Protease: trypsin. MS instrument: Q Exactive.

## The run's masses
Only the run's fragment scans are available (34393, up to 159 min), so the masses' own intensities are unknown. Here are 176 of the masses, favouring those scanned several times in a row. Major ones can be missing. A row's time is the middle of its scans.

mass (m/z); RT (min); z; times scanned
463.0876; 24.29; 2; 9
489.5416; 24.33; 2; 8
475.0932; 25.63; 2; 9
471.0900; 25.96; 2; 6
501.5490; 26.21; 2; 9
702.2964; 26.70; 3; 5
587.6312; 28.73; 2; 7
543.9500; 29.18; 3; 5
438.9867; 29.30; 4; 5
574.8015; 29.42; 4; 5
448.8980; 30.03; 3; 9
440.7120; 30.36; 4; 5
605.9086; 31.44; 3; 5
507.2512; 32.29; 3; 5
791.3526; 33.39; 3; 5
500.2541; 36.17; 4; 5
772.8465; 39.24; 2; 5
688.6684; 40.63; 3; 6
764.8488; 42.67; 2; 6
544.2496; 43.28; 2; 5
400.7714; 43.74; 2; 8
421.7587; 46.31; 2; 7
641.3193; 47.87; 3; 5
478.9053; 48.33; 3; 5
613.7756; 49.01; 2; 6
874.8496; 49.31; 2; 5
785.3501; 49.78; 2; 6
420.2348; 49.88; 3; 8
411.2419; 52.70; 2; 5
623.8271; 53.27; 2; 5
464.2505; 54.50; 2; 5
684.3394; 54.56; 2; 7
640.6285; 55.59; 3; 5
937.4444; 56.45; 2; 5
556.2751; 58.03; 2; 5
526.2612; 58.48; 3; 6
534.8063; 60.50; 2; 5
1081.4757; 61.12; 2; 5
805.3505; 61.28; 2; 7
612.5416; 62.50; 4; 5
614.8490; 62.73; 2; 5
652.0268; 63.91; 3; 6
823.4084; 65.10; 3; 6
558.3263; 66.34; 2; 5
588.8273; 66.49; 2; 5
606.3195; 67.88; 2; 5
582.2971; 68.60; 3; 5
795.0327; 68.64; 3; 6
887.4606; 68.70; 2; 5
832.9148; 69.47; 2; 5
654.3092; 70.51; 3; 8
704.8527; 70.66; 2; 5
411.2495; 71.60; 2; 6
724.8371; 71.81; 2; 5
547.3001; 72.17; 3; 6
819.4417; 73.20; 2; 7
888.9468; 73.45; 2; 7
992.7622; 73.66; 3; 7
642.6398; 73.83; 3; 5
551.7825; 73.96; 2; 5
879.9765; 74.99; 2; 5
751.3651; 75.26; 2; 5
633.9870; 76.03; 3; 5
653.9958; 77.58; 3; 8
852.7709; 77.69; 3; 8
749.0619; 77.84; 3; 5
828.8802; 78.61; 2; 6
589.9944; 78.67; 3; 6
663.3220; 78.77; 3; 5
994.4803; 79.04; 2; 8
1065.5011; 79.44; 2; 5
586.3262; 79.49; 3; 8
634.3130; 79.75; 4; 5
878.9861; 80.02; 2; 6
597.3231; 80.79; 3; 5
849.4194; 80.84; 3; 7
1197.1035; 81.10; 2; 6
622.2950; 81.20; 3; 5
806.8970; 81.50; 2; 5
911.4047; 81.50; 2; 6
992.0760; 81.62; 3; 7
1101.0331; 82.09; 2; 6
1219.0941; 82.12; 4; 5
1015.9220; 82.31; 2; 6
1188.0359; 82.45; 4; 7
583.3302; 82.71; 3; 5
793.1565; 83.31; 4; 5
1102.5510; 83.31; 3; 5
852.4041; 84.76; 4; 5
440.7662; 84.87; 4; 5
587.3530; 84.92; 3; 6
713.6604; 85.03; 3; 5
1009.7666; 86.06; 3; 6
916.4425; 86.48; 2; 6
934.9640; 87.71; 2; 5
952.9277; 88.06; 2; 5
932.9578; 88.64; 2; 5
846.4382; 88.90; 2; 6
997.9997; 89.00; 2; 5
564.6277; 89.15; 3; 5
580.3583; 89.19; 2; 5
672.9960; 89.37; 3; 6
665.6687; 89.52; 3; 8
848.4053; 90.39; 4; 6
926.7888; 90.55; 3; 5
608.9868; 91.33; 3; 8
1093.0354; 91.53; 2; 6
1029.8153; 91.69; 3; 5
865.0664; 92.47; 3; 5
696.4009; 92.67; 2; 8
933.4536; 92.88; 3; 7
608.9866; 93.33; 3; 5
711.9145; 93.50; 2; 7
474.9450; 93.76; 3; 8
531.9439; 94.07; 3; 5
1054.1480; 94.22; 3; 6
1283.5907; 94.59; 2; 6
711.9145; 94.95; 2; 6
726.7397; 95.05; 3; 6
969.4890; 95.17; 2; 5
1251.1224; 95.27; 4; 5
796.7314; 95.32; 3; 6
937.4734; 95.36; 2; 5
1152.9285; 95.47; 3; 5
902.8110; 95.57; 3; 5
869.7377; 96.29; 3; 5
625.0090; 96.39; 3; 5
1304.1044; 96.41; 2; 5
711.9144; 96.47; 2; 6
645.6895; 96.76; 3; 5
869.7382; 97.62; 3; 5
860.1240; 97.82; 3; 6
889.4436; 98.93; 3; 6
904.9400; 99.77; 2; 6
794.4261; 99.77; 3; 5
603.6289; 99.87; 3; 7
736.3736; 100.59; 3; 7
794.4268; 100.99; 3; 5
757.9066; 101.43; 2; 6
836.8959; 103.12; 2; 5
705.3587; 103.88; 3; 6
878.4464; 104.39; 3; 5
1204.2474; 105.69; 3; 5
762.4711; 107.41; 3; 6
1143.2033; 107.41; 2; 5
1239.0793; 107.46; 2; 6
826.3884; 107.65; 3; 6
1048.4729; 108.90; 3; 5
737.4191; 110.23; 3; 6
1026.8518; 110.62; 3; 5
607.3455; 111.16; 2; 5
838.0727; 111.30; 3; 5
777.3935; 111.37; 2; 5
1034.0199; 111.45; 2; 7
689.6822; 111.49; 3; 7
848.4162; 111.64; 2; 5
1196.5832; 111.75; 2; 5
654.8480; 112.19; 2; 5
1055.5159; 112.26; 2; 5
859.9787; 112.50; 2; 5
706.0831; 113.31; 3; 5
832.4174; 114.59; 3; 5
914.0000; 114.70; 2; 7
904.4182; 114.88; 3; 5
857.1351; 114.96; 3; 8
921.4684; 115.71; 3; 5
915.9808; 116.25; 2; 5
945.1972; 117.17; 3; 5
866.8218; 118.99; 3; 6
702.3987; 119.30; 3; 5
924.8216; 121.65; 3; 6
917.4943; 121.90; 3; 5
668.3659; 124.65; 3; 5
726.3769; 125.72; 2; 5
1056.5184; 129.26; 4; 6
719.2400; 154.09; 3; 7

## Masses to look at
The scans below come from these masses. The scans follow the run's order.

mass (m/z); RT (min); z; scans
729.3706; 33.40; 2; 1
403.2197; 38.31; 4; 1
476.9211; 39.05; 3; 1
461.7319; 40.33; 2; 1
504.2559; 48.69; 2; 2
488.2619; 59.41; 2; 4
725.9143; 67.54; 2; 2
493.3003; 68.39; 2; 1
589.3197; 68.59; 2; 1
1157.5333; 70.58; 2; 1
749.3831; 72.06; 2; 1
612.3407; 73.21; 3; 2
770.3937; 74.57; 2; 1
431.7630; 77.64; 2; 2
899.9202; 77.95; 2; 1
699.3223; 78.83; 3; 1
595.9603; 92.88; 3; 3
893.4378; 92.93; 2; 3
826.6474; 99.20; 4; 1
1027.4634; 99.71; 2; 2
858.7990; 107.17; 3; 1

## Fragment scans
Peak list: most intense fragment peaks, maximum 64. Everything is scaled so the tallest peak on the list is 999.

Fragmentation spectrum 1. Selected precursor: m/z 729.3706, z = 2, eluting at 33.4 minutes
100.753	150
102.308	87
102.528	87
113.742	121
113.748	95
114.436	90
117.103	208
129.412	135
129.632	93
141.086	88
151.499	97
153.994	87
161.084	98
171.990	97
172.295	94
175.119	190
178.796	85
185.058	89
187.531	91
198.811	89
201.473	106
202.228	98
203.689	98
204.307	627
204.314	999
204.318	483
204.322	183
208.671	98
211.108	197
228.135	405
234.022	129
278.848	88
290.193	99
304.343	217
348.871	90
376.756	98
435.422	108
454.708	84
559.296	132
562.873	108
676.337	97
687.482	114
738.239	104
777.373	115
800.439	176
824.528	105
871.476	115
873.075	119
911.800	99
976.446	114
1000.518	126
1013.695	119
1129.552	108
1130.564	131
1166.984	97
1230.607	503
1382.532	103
Best match: VQTEEAQLQQQR
Reliability: confident
Not ruled out: none found
Peak labels: y1 175.119 | b2-NH3 211.108 | b2 228.135 | y4 559.296 | y6 800.439 | y7 871.476 | y8 1000.518 | y9 1129.552 | y9 isotope 1130.564 | y10 1230.607

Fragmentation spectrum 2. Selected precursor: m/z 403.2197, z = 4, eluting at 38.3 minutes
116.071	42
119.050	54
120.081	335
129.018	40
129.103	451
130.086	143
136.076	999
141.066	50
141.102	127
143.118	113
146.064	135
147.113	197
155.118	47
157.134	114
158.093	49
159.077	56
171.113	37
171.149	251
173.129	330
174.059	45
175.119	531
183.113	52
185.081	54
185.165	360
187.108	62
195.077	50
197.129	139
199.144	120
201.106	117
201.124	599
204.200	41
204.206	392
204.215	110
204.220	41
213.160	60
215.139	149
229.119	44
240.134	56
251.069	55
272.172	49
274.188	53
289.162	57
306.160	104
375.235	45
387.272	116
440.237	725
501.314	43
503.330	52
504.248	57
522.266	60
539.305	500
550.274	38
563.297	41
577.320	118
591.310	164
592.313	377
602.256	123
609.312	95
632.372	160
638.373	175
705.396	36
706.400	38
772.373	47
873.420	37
Best match: NPRPSGYTVVVGAHR
Reliability: confident
Not ruled out: none found
Peak labels: imm Y 136.076 | y1-NH3 158.093 | y1 175.119 | b2-NH3 195.077 | y4 440.237 | y5 539.305 | b6 609.312 | y6 638.373 | b7 772.373 | b8 873.420

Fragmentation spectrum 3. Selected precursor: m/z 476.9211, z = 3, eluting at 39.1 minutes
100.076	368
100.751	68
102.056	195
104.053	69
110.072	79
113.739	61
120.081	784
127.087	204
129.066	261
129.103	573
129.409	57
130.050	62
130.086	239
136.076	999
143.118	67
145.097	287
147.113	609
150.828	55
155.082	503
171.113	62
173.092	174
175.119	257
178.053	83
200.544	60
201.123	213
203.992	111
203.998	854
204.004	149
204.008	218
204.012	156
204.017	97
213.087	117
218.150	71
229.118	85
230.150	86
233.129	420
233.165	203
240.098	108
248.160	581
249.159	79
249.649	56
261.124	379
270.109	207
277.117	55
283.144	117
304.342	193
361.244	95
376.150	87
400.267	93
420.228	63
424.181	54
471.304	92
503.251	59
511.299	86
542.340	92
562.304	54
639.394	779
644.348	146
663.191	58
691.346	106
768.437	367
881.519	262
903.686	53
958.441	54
Best match: ATDPYIEPAAPRK
Reliability: confident
Not ruled out: none found
Peak labels: imm E 102.056 | y1-H2O 129.103 | y1-NH3 130.086 | imm Y 136.076 | a2 145.097 | y1 147.113 | b2-H2O 155.082 | b2 173.092 | b3-H2O 270.109 | int(DPY) 376.150 | y3 400.267 | y4 471.304 | int(PYIE) 503.251 | y5 542.340 | y6 639.394 | y7 768.437 | y8 881.519

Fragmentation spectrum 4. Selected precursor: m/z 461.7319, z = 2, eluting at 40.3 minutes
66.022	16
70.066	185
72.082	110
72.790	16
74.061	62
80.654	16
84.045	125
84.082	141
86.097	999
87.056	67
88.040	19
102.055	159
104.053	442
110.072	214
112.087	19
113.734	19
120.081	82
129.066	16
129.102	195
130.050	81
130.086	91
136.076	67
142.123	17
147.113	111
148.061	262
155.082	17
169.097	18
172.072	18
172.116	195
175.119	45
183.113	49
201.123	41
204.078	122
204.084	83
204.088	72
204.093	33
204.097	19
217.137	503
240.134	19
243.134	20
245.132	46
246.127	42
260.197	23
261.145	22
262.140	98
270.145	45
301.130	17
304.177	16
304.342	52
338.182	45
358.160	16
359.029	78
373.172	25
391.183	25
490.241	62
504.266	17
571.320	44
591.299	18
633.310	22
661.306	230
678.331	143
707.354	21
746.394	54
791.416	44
Best match: MLSSLEDK
Reliability: confident
Not ruled out: none found
Peak labels: imm E-H2O 84.045 | imm K-NH3 84.082 | imm L/I 86.097 | imm D 88.040 | imm E 102.055 | imm M 104.053 | y1-H2O 129.102 | y1-NH3 130.086 | y1 147.113 | int(LS-H2O) 183.113 | int(LS) 201.123 | a2 217.137 | int(LE) 243.134 | b2 245.132 | y2 262.140 | int(LED) 358.160 | y3-H2O 373.172 | y3 391.183 | y4 504.266 | y5 591.299 | y6-NH3 661.306 | y6 678.331 | y7 791.416

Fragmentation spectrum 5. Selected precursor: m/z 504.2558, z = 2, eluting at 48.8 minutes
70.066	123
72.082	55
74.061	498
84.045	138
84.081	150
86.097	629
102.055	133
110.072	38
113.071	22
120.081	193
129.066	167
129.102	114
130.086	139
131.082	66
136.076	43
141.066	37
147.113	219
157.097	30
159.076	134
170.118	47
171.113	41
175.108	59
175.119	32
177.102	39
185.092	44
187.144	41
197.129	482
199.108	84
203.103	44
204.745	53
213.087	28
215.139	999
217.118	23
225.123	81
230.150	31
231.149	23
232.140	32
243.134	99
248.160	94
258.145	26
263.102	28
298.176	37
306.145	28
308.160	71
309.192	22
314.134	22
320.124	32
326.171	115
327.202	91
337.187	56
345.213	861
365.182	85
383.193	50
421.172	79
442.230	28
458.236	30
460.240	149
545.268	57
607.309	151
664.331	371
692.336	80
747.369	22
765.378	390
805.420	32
Best match: EITGFDPTK
Reliability: confident
Not ruled out: none found
Peak labels: imm P 70.066 | imm T 74.061 | imm E-H2O 84.045 | imm K-NH3 84.081 | imm L/I 86.097 | a1 102.055 | imm F 120.081 | y1-H2O 129.102 | y1-NH3 130.086 | int(TG-CO) 131.082 | int(TG-H2O) 141.066 | y1 147.113 | int(TG) 159.076 | int(PT-CO) 171.113 | int(DP-CO) 185.092 | int(PT) 199.108 | int(DP) 213.087 | a2 215.139 | b2-H2O 225.123 | y2-H2O 230.150 | b2 243.134 | y2 248.160 | int(FD) 263.102 | int(TGF) 306.145 | int(DPT) 314.134 | int(GFD) 320.124 | b3-H2O 326.171 | y3-H2O 327.202 | y3 345.213 | y7^2 383.193 | int(TGFD) 421.172 | y4-H2O 442.230 | y4 460.240 | y5 607.309 | y6 664.331 | y7-H2O 747.369 | y7 765.378
Likely also present: TTIFSPEGR, charge 2, m/z 504.26; its peaks: y1 175.119 | b2 203.103 | y2 232.140 | y4 458.236 | y5 545.268 | y6 692.336 | y7 805.420

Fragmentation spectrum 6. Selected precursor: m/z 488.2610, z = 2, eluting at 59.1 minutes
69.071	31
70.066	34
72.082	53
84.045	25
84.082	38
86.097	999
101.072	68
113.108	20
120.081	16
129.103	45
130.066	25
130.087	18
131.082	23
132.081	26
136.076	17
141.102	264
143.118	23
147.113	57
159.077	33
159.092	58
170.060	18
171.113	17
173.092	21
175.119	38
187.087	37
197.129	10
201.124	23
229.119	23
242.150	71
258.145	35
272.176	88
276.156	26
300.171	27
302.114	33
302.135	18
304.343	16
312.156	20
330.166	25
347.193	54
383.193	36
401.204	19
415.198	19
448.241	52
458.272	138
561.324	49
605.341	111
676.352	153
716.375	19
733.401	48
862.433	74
Best match: IWDITAEK
Reliability: confident
Not ruled out: none found
Peak labels: imm E-H2O 84.045 | imm K-NH3 84.082 | imm L/I 86.097 | y1-H2O 129.103 | y1-NH3 130.087 | y1 147.113 | imm W 159.092 | int(TA) 173.092 | int(DI-CO) 201.124 | int(DI) 229.119 | y2-H2O 258.145 | a2 272.176 | y2 276.156 | b2 300.171 | int(WD) 302.114 | int(TAE) 302.135 | y3-NH3 330.166 | y3 347.193 | int(DITA) 401.204 | b3 415.198 | y4 448.241 | y5 561.324 | y6 676.352 | y7 862.433
Likely also present: AGLQFPVSR, charge 2, m/z 487.77; its peaks: y1 175.119 | b3 242.150 | y4 458.272 | y5 605.341 | y6 733.401

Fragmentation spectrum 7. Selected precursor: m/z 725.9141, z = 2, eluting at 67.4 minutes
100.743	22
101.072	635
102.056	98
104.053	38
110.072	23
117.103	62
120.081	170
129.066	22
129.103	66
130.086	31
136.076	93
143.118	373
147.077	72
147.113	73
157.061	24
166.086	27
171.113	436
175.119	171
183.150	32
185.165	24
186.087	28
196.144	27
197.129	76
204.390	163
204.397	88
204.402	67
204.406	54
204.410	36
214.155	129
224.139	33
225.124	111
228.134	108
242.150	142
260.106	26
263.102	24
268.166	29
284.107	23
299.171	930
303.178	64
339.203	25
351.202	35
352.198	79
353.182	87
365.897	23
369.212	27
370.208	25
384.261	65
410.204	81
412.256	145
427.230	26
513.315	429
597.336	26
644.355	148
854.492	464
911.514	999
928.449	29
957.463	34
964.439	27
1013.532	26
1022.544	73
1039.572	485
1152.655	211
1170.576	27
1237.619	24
Best match: AVQLQGPIMPIQR
Reliability: confident
Not ruled out: none found
Peak labels: imm Q 101.072 | imm M 104.053 | a2 143.118 | b2 171.113 | y1 175.119 | int(QG) 186.087 | int(QL-CO) 214.155 | int(VQ) 228.134 | int(QL) 242.150 | int(GPI) 268.166 | b3 299.171 | y2 303.178 | int(PIQ) 339.203 | int(QLQ) 370.208 | a4 384.261 | b4 412.256 | int(QLQG) 427.230 | y4 513.315 | b6 597.336 | y5 644.355 | y7 854.492 | y8 911.514 | y9-NH3 1022.544 | y9 1039.572 | y10 1152.655

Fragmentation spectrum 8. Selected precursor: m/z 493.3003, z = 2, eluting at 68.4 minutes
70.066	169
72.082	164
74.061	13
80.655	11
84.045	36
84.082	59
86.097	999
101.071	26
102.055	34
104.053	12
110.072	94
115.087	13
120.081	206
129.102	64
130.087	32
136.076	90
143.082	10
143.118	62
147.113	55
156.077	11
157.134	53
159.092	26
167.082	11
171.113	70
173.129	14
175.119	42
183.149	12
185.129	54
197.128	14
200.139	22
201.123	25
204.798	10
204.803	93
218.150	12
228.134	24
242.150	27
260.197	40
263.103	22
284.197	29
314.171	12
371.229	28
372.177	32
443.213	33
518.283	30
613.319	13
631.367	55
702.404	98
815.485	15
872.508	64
Best match: LGLAIEEIK
Reliability: confident
Not ruled out: none found
Peak labels: imm E-H2O 84.045 | imm K-NH3 84.082 | imm L/I 86.097 | imm E 102.055 | y1-H2O 129.102 | y1-NH3 130.087 | a2 143.118 | y1 147.113 | int(LA-CO) 157.134 | b2 171.113 | int(LA) 185.129 | int(GLA) 242.150 | y2 260.197 | b3 284.197 | int(AIE) 314.171 | y3-H2O 371.229 | int(IEE) 372.177 | int(AIEE) 443.213 | y4 518.283 | y5 631.367 | y6 702.404 | y7 815.485 | y8 872.508

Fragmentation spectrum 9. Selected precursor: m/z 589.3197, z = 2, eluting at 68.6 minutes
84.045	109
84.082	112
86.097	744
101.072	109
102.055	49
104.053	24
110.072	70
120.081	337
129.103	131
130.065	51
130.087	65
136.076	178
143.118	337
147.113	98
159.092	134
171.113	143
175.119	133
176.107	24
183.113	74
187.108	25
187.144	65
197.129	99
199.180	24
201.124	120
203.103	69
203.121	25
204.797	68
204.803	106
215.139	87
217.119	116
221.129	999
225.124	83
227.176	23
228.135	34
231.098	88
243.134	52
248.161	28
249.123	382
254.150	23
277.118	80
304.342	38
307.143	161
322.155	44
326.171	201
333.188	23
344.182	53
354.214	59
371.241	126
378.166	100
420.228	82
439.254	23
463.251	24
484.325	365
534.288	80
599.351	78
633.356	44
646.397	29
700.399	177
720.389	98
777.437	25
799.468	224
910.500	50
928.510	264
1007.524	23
Best match: AVTEMLIIC(cam)K
Reliability: fairly confident
Not ruled out: none found
Peak labels: imm E-H2O 84.045 | imm K-NH3 84.082 | imm L/I 86.097 | imm E 102.055 | imm M 104.053 | y1-H2O 129.103 | y1-NH3 130.087 | a2 143.118 | y1 147.113 | b2 171.113 | b3-H2O 254.150 | y2 307.143 | y3 420.228 | y5 646.397 | y6 777.437 | y8 1007.524
Likely also present: TFEVTDLPVR, charge 2, m/z 588.82; its peaks: y1 175.119 | b2 249.123 | y3 371.241 | b3 378.166 | y4 484.325 | y5 599.351 | y6 700.399 | y7 799.468 | y8 928.510

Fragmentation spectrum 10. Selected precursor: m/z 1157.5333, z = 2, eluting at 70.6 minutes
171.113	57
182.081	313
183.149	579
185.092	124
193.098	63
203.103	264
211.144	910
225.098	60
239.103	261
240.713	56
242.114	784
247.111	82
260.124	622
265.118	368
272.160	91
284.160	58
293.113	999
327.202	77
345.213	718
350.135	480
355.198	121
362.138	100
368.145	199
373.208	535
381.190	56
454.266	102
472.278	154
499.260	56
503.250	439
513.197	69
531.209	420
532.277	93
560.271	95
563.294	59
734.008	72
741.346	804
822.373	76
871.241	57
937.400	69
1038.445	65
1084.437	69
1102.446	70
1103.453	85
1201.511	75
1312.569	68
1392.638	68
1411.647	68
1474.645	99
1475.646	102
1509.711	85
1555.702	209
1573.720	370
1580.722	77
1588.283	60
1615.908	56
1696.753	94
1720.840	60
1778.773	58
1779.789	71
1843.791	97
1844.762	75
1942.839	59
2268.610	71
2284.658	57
Best match: TTGIVM(ox)DSGDGVSHTVPIYEGY
Reliability: confident
Not ruled out: none found
Peak labels: int(GI) 171.113 | y1 182.081 | int(PI-CO) 183.149 | b2-H2O 185.092 | b2 203.103 | int(PI) 211.144 | int(SH) 225.098 | y2 239.103 | b3-H2O 242.114 | int(VM(ox)) 247.111 | b3 260.124 | int(YE-CO) 265.118 | int(TGI) 272.160 | int(YE) 293.113 | a4 345.213 | y3-H2O 350.135 | b4-H2O 355.198 | int(VM(ox)D) 362.138 | y3 368.145 | b4 373.208 | int(GVSH) 381.190 | b5-H2O 454.266 | b5 472.278 | int(PIYE) 503.250 | y4-H2O 513.197 | y4 531.209 | int(PIYEG) 560.271 | y6 741.346 | b15 1474.645 | b15 isotope 1475.646 | b16-CH4SO 1509.711 | b16-H2O 1555.702 | b16 1573.720 | y15 1580.722

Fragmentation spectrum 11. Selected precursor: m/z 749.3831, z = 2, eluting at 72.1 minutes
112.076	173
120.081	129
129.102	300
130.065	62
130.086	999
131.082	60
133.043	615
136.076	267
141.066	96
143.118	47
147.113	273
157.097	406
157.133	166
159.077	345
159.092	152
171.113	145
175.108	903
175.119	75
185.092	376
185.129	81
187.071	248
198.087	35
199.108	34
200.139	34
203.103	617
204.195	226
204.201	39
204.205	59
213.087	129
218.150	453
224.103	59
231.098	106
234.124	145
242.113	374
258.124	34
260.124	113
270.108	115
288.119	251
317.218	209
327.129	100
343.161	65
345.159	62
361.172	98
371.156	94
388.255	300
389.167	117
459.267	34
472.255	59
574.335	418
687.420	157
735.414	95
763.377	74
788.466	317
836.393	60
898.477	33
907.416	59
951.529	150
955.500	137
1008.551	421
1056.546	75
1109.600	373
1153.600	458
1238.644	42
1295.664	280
Best match: TTGETGYTLWAVAK
Reliability: confident
Not ruled out: none found
Peak labels: y1-H2O 129.102 | y1-NH3 130.086 | int(TG-CO) 131.082 | imm Y 136.076 | int(TG-H2O) 141.066 | int(AV-CO) 143.118 | y1 147.113 | int(TG) 159.077 | imm W 159.092 | int(AV) 171.113 | a2 175.108 | b2-H2O 185.092 | int(GE) 187.071 | y2-H2O 200.139 | b2 203.103 | int(ET-H2O) 213.087 | y2 218.150 | int(ET) 231.098 | b3-H2O 242.113 | int(WA) 258.124 | b3 260.124 | int(TGE-H2O) 270.108 | int(TGE) 288.119 | y3 317.218 | a4 361.172 | b4-H2O 371.156 | y4 388.255 | b4 389.167 | int(TLWA) 472.255 | y5 574.335 | y6 687.420 | y7 788.466 | y8 951.529 | y9 1008.551 | y10 1109.600 | y11 1238.644 | y12 1295.664

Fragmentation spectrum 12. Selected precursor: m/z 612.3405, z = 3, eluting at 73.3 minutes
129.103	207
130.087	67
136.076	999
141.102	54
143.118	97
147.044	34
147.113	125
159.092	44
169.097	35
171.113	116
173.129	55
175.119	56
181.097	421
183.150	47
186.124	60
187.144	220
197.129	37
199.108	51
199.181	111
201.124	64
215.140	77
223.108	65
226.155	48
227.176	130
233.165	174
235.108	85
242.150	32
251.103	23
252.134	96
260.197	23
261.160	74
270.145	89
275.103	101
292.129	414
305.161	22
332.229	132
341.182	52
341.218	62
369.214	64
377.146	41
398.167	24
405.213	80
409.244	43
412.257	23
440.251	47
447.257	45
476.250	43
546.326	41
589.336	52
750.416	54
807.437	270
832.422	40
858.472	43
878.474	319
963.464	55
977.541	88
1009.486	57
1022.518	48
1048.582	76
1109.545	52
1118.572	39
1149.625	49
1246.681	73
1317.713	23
Best match: YQILAPTAVAGGFVDGKK
Reliability: confident
Not ruled out: none found
Peak labels: y1-H2O 129.103 | y1-NH3 130.087 | imm Y 136.076 | int(AP-CO) 141.102 | int(AV-CO) 143.118 | y1 147.113 | int(AP) 169.097 | int(AV) 171.113 | int(PT-H2O) 181.097 | int(GK) 186.124 | int(PT) 199.108 | int(IL-CO) 199.181 | int(IL) 227.176 | int(QI) 242.150 | int(APT-H2O) 252.134 | int(APT) 270.145 | b2-NH3 275.103 | b2 292.129 | y3 332.229 | int(APTA) 341.182 | int(PTAV) 369.214 | b3 405.213 | int(PTAVA) 440.251 | y4 447.257 | y5 546.326 | b5 589.336 | y7 750.416 | y8 807.437 | b8 858.472 | y9 878.474 | y10 977.541 | y11 1048.582 | y12 1149.625 | y13 1246.681 | y14 1317.713

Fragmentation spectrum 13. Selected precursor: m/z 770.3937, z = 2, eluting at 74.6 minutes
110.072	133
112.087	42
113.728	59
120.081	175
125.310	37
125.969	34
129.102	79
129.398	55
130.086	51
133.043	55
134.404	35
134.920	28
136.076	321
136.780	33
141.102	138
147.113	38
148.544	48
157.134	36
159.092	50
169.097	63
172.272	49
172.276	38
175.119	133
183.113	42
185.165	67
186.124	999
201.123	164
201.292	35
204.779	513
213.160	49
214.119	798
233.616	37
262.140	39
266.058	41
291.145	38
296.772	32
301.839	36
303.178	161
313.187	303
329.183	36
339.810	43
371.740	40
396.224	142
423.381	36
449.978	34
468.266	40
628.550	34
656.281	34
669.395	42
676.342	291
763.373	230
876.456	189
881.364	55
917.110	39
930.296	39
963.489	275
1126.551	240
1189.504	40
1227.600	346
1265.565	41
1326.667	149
Best match: NVVTYSLSPFEQR
Reliability: confident
Not ruled out: none found
Peak labels: imm R-NH3 112.087 | imm F 120.081 | imm Y 136.076 | y1 175.119 | int(VT-H2O) 183.113 | a2 186.124 | int(VT) 201.123 | b2 214.119 | y2 303.178 | b3 313.187 | b4-H2O 396.224 | y5 676.342 | y6 763.373 | y7 876.456 | y8 963.489 | y9 1126.551 | y10 1227.600 | y11 1326.667

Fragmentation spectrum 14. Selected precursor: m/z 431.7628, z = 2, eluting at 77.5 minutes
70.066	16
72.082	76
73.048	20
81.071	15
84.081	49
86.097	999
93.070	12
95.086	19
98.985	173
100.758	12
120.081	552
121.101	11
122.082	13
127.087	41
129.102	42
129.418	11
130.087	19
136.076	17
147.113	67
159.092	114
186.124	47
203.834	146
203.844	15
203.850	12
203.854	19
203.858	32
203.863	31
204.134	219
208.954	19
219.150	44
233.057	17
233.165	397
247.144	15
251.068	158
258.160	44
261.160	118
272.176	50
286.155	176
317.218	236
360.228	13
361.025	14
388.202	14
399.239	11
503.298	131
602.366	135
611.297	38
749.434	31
Best match: LFVWIGK
Reliability: confident
Not ruled out: none found
Peak labels: imm V 72.082 | imm K-NH3 84.081 | imm L/I 86.097 | imm F 120.081 | y1-H2O 129.102 | y1-NH3 130.087 | y1 147.113 | imm W 159.092 | y2-H2O 186.124 | y2 204.134 | int(FV-CO) 219.150 | a2 233.165 | int(FV) 247.144 | int(VW-CO) 258.160 | b2 261.160 | int(VW) 286.155 | y3 317.218 | b3 360.228 | int(VWI) 399.239 | y4 503.298 | y5 602.366 | y6 749.434

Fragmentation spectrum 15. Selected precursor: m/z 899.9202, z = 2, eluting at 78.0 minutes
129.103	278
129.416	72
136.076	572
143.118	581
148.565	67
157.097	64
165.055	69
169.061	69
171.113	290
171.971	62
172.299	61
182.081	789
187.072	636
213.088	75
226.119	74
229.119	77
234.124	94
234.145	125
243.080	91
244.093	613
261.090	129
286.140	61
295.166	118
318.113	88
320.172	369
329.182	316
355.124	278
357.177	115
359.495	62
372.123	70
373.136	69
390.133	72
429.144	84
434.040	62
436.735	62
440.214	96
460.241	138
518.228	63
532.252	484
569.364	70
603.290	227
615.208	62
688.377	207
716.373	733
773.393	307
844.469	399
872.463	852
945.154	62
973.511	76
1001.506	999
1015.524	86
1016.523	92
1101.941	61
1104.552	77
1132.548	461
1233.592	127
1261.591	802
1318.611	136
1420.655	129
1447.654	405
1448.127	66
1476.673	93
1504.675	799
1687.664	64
Best match: RYPDAIGVEMEGEGLY
Reliability: confident
Not ruled out: none found
Peak labels: int(GV-CO) 129.103 | imm Y 136.076 | int(IG-CO) 143.118 | int(GV) 157.097 | int(IG) 171.113 | y1 182.081 | int(DA) 187.072 | int(PD) 213.088 | int(VE) 229.119 | int(EM-H2O) 243.080 | int(GEG) 244.093 | int(EM) 261.090 | int(GVE) 286.140 | y2 295.166 | int(MEG) 318.113 | b2 320.172 | int(DAIG) 357.177 | int(EME-H2O) 372.123 | int(EGEG) 373.136 | int(EME) 390.133 | b8^2 436.735 | b4 532.252 | b5 603.290 | a6 688.377 | b6 716.373 | b7 773.393 | a8 844.469 | b8 872.463 | a9 973.511 | b9 1001.506 | a10 1104.552 | b10 1132.548 | a11 1233.592 | b11 1261.591 | b12 1318.611 | b13 1447.654 | a14 1476.673 | b14 1504.675

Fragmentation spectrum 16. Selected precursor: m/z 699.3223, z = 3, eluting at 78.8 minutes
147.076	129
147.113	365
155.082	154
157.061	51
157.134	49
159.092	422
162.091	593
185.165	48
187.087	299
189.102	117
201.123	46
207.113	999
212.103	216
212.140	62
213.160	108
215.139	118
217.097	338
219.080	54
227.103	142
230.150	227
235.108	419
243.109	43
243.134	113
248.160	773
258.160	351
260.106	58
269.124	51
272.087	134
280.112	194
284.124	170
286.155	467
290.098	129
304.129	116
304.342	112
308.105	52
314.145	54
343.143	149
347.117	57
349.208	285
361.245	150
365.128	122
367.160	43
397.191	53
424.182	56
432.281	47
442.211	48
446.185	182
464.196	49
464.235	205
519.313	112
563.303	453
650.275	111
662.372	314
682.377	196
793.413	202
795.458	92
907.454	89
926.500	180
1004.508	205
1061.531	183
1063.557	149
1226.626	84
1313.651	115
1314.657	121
Best match: VWC(cam)FGPEGTGPNMVVDTTK as its M+1 isotope
Reliability: fairly confident
Not ruled out: none found
Peak labels: y1 147.113 | int(GP) 155.082 | imm W 159.092 | int(PN) 212.103 | int(PE) 227.103 | y2-H2O 230.150 | y2 248.160 | a2 258.160 | int(GPN) 269.124 | int(C(cam)F-CO) 280.112 | int(GPE) 284.124 | b2 286.155 | int(C(cam)F) 308.105 | int(PNM) 343.143 | int(WC(cam)) 347.117 | y3 349.208 | int(C(cam)FG) 365.128 | int(PNMV) 442.211 | b3 446.185 | y4 464.235 | y5 563.303 | b5 650.275 | y6 662.372 | y7 793.413 | y8 907.454 | y9 1004.508 | y10 1061.531

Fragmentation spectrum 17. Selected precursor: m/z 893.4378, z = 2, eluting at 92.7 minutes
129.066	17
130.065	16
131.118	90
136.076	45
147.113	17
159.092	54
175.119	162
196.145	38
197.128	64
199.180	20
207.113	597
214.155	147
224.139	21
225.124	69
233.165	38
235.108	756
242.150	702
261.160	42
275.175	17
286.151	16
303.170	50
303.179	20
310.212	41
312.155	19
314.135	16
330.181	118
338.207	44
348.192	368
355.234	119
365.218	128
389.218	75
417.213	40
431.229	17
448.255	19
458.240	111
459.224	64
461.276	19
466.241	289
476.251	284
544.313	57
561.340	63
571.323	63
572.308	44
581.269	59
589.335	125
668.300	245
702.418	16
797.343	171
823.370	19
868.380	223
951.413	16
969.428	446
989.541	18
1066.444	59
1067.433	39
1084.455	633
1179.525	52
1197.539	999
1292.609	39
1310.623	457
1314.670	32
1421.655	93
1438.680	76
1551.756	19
Best match: SFLQIIDTAESDYQR
Reliability: confident
Not ruled out: none found
Peak labels: imm Y 136.076 | y1 175.119 | a2 207.113 | int(LQ-CO) 214.155 | int(FL-CO) 233.165 | b2 235.108 | int(LQ) 242.150 | int(FL) 261.160 | y2-NH3 286.151 | y2 303.179 | b3-H2O 330.181 | b3 348.192 | int(LQI) 355.234 | int(FLQ) 389.218 | a4 448.255 | b4-H2O 458.240 | b4-NH3 459.224 | y3 466.241 | b4 476.251 | a5 561.340 | b5-H2O 571.323 | b5-NH3 572.308 | y4 581.269 | b5 589.335 | y5 668.300 | b6 702.418 | y6 797.343 | y7 868.380 | y8-H2O 951.413 | y8 969.428 | y9-H2O 1066.444 | y9-NH3 1067.433 | y9 1084.455 | y10-H2O 1179.525 | y10 1197.539 | y11-H2O 1292.609 | y11 1310.623 | y12-NH3 1421.655 | y12 1438.680 | y13 1551.756

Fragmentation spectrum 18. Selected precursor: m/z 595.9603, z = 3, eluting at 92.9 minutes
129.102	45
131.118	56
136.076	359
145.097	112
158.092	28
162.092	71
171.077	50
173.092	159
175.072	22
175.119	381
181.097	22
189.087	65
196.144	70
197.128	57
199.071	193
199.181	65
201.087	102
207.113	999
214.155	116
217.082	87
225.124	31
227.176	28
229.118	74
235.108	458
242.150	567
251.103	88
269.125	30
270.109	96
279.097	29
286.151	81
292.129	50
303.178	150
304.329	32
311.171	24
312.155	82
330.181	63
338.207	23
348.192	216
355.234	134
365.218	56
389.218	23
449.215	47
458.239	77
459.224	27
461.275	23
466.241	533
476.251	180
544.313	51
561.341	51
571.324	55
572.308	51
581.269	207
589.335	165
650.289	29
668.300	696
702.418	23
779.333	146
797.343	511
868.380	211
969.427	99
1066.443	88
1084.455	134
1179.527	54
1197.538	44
The same neutral mass as scan 17, in a different charge state and at about the same time. The peaks in common include scan 17's y3, y4, y5, y6, y7, y8, y9 and y10.
Best match: SFLQIIDTAESDYQR
Reliability: confident
Not ruled out: none found
Peak labels: imm Y 136.076 | int(TA-CO) 145.097 | y1-NH3 158.092 | int(TA) 173.092 | y1 175.119 | int(DT-CO) 189.087 | int(DT-H2O) 199.071 | int(II-CO) 199.181 | int(AE) 201.087 | a2 207.113 | int(LQ-CO) 214.155 | int(DT) 217.082 | int(II) 227.176 | int(ID) 229.118 | b2 235.108 | int(LQ) 242.150 | int(DY-CO) 251.103 | int(DY) 279.097 | y2-NH3 286.151 | int(YQ) 292.129 | y2 303.178 | b3-H2O 330.181 | b3 348.192 | int(LQI) 355.234 | int(FLQ) 389.218 | y3-NH3 449.215 | b4-H2O 458.239 | b4-NH3 459.224 | y3 466.241 | b4 476.251 | a5 561.341 | b5-H2O 571.324 | b5-NH3 572.308 | y4 581.269 | b5 589.335 | y5-H2O 650.289 | y5 668.300 | b6 702.418 | y6-H2O 779.333 | y6 797.343 | y7 868.380 | y8 969.427 | y9-H2O 1066.443 | y9 1084.455 | y10-H2O 1179.527 | y10 1197.538

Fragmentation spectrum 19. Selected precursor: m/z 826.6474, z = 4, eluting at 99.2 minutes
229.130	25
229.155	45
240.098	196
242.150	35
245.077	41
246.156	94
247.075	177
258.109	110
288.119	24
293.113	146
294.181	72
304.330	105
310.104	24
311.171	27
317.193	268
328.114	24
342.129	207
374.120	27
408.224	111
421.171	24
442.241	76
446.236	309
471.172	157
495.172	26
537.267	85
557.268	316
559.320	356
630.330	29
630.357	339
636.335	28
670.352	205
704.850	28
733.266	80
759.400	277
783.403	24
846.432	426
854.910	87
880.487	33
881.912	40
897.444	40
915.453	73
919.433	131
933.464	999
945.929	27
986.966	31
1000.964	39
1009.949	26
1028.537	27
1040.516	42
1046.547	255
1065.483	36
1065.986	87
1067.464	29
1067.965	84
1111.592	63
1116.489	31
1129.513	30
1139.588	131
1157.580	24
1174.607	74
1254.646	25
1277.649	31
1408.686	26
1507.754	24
Best match: ARVDDLPLC(cam)VHMVSDEYEQLSSEALEAAR
Reliability: confident
Not ruled out: none found
Peak labels: y2-NH3 229.130 | int(EQ-H2O) 240.098 | int(QL) 242.150 | int(DE) 245.077 | y2 246.156 | int(EQ) 258.109 | int(SEA) 288.119 | int(EY) 293.113 | y3 317.193 | int(YEQ) 421.171 | b4 442.241 | y4 446.236 | int(SDEY) 495.172 | b5 557.268 | y5 559.320 | y6 630.357 | b6 670.352 | y7 759.400 | y8 846.432 | b15^2 854.910 | b8 880.487 | y9-H2O 915.453 | b16^2 919.433 | y9 933.464 | b17^2 1000.964 | y10-H2O 1028.537 | b9 1040.516 | y10 1046.547 | b18^2 1065.483 | b18^2 isotope 1065.986 | a10 1111.592 | b19^2 1129.513 | b10 1139.588 | y11-NH3 1157.580 | y11 1174.607

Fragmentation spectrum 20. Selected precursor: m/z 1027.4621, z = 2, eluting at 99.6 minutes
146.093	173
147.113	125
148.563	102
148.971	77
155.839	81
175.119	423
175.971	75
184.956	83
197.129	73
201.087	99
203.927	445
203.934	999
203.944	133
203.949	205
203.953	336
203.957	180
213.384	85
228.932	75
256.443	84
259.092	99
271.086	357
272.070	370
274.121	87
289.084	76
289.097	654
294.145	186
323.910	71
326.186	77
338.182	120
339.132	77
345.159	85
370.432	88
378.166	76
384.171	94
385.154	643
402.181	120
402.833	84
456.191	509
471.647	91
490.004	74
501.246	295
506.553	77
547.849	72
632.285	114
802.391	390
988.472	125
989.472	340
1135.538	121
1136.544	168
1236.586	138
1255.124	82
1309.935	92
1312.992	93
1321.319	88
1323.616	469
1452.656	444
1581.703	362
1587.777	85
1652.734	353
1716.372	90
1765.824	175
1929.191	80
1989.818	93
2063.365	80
Best match: QC(cam)LAEESTFWGLMYYR
Reliability: confident
Not ruled out: none found
Peak labels: y1 175.119 | int(AE) 201.087 | int(EE) 259.092 | b2-H2O 271.086 | b2-NH3 272.070 | int(C(cam)L) 274.121 | b2 289.097 | y2 338.182 | int(C(cam)LA) 345.159 | b3-H2O 384.171 | b3-NH3 385.154 | b3 402.181 | b4-NH3 456.191 | y3 501.246 | y4 632.285 | y6 802.391 | y7 988.472 | y8 1135.538 | y8 isotope 1136.544 | y9 1236.586 | y10 1323.616 | y11 1452.656 | y12 1581.703 | y13 1652.734 | y14 1765.824

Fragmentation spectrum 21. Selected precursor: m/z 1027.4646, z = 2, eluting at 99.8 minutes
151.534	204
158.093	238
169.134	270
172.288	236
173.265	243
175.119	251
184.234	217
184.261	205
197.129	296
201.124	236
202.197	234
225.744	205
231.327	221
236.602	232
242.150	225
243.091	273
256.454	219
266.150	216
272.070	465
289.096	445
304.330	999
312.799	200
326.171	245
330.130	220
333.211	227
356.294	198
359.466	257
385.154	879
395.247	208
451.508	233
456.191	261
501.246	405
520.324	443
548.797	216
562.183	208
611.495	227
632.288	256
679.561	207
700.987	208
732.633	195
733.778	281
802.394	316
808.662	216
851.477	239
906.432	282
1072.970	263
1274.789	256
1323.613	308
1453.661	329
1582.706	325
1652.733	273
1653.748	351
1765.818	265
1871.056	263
Same precursor as scan 20 and at about the same time. Shared peaks include that scan's b2, y1, y3, y4, y6, y10, y13 and y14.
Best match: QC(cam)LAEESTFWGLMYYR
Reliability: fairly confident
Not ruled out: none found
Peak labels: y1-NH3 158.093 | y1 175.119 | b2-NH3 272.070 | b2 289.096 | int(AEE) 330.130 | b3-NH3 385.154 | b4-NH3 456.191 | y3 501.246 | y4 632.288 | y6 802.394 | y10 1323.613 | y13 1652.733 | y13 isotope 1653.748 | y14 1765.818

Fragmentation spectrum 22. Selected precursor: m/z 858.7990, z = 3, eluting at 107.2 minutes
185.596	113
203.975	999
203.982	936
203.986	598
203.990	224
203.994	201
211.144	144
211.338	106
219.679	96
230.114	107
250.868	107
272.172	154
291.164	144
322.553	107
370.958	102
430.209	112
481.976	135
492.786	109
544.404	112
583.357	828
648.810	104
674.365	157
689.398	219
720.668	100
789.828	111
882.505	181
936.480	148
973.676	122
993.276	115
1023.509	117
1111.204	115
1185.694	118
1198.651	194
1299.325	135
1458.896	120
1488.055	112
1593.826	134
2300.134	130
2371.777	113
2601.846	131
Best match: ITHEVNELTQIVTDVIADPTLPR
Reliability: tentative
Not ruled out: none found
Peak labels: y2 272.172 | y5 583.357 | y8 882.505 | b8 936.480 | b14 1593.826

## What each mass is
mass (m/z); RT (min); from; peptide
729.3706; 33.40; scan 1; VQTEEAQLQQQR
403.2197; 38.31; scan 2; NPRPSGYTVVVGAHR
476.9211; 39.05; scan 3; ATDPYIEPAAPRK
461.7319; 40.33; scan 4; MLSSLEDK
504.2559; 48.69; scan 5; EITGFDPTK
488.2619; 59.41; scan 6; IWDITAEK
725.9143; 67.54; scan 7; AVQLQGPIMPIQR
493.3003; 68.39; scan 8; LGLAIEEIK
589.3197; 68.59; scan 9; AVTEMLIIC(cam)K
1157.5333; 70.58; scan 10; TTGIVM(ox)DSGDGVSHTVPIYEGY
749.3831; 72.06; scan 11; TTGETGYTLWAVAK
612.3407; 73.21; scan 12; YQILAPTAVAGGFVDGKK
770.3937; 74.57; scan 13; NVVTYSLSPFEQR
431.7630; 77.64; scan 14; LFVWIGK
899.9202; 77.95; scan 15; RYPDAIGVEMEGEGLY
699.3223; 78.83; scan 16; VWC(cam)FGPEGTGPNMVVDTTK as its M+1 isotope
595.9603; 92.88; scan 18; SFLQIIDTAESDYQR
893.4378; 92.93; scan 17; SFLQIIDTAESDYQR
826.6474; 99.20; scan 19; ARVDDLPLC(cam)VHMVSDEYEQLSSEALEAAR
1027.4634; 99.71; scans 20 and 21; QC(cam)LAEESTFWGLMYYR
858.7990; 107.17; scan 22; ITHEVNELTQIVTDVIADPTLPR (uncertain)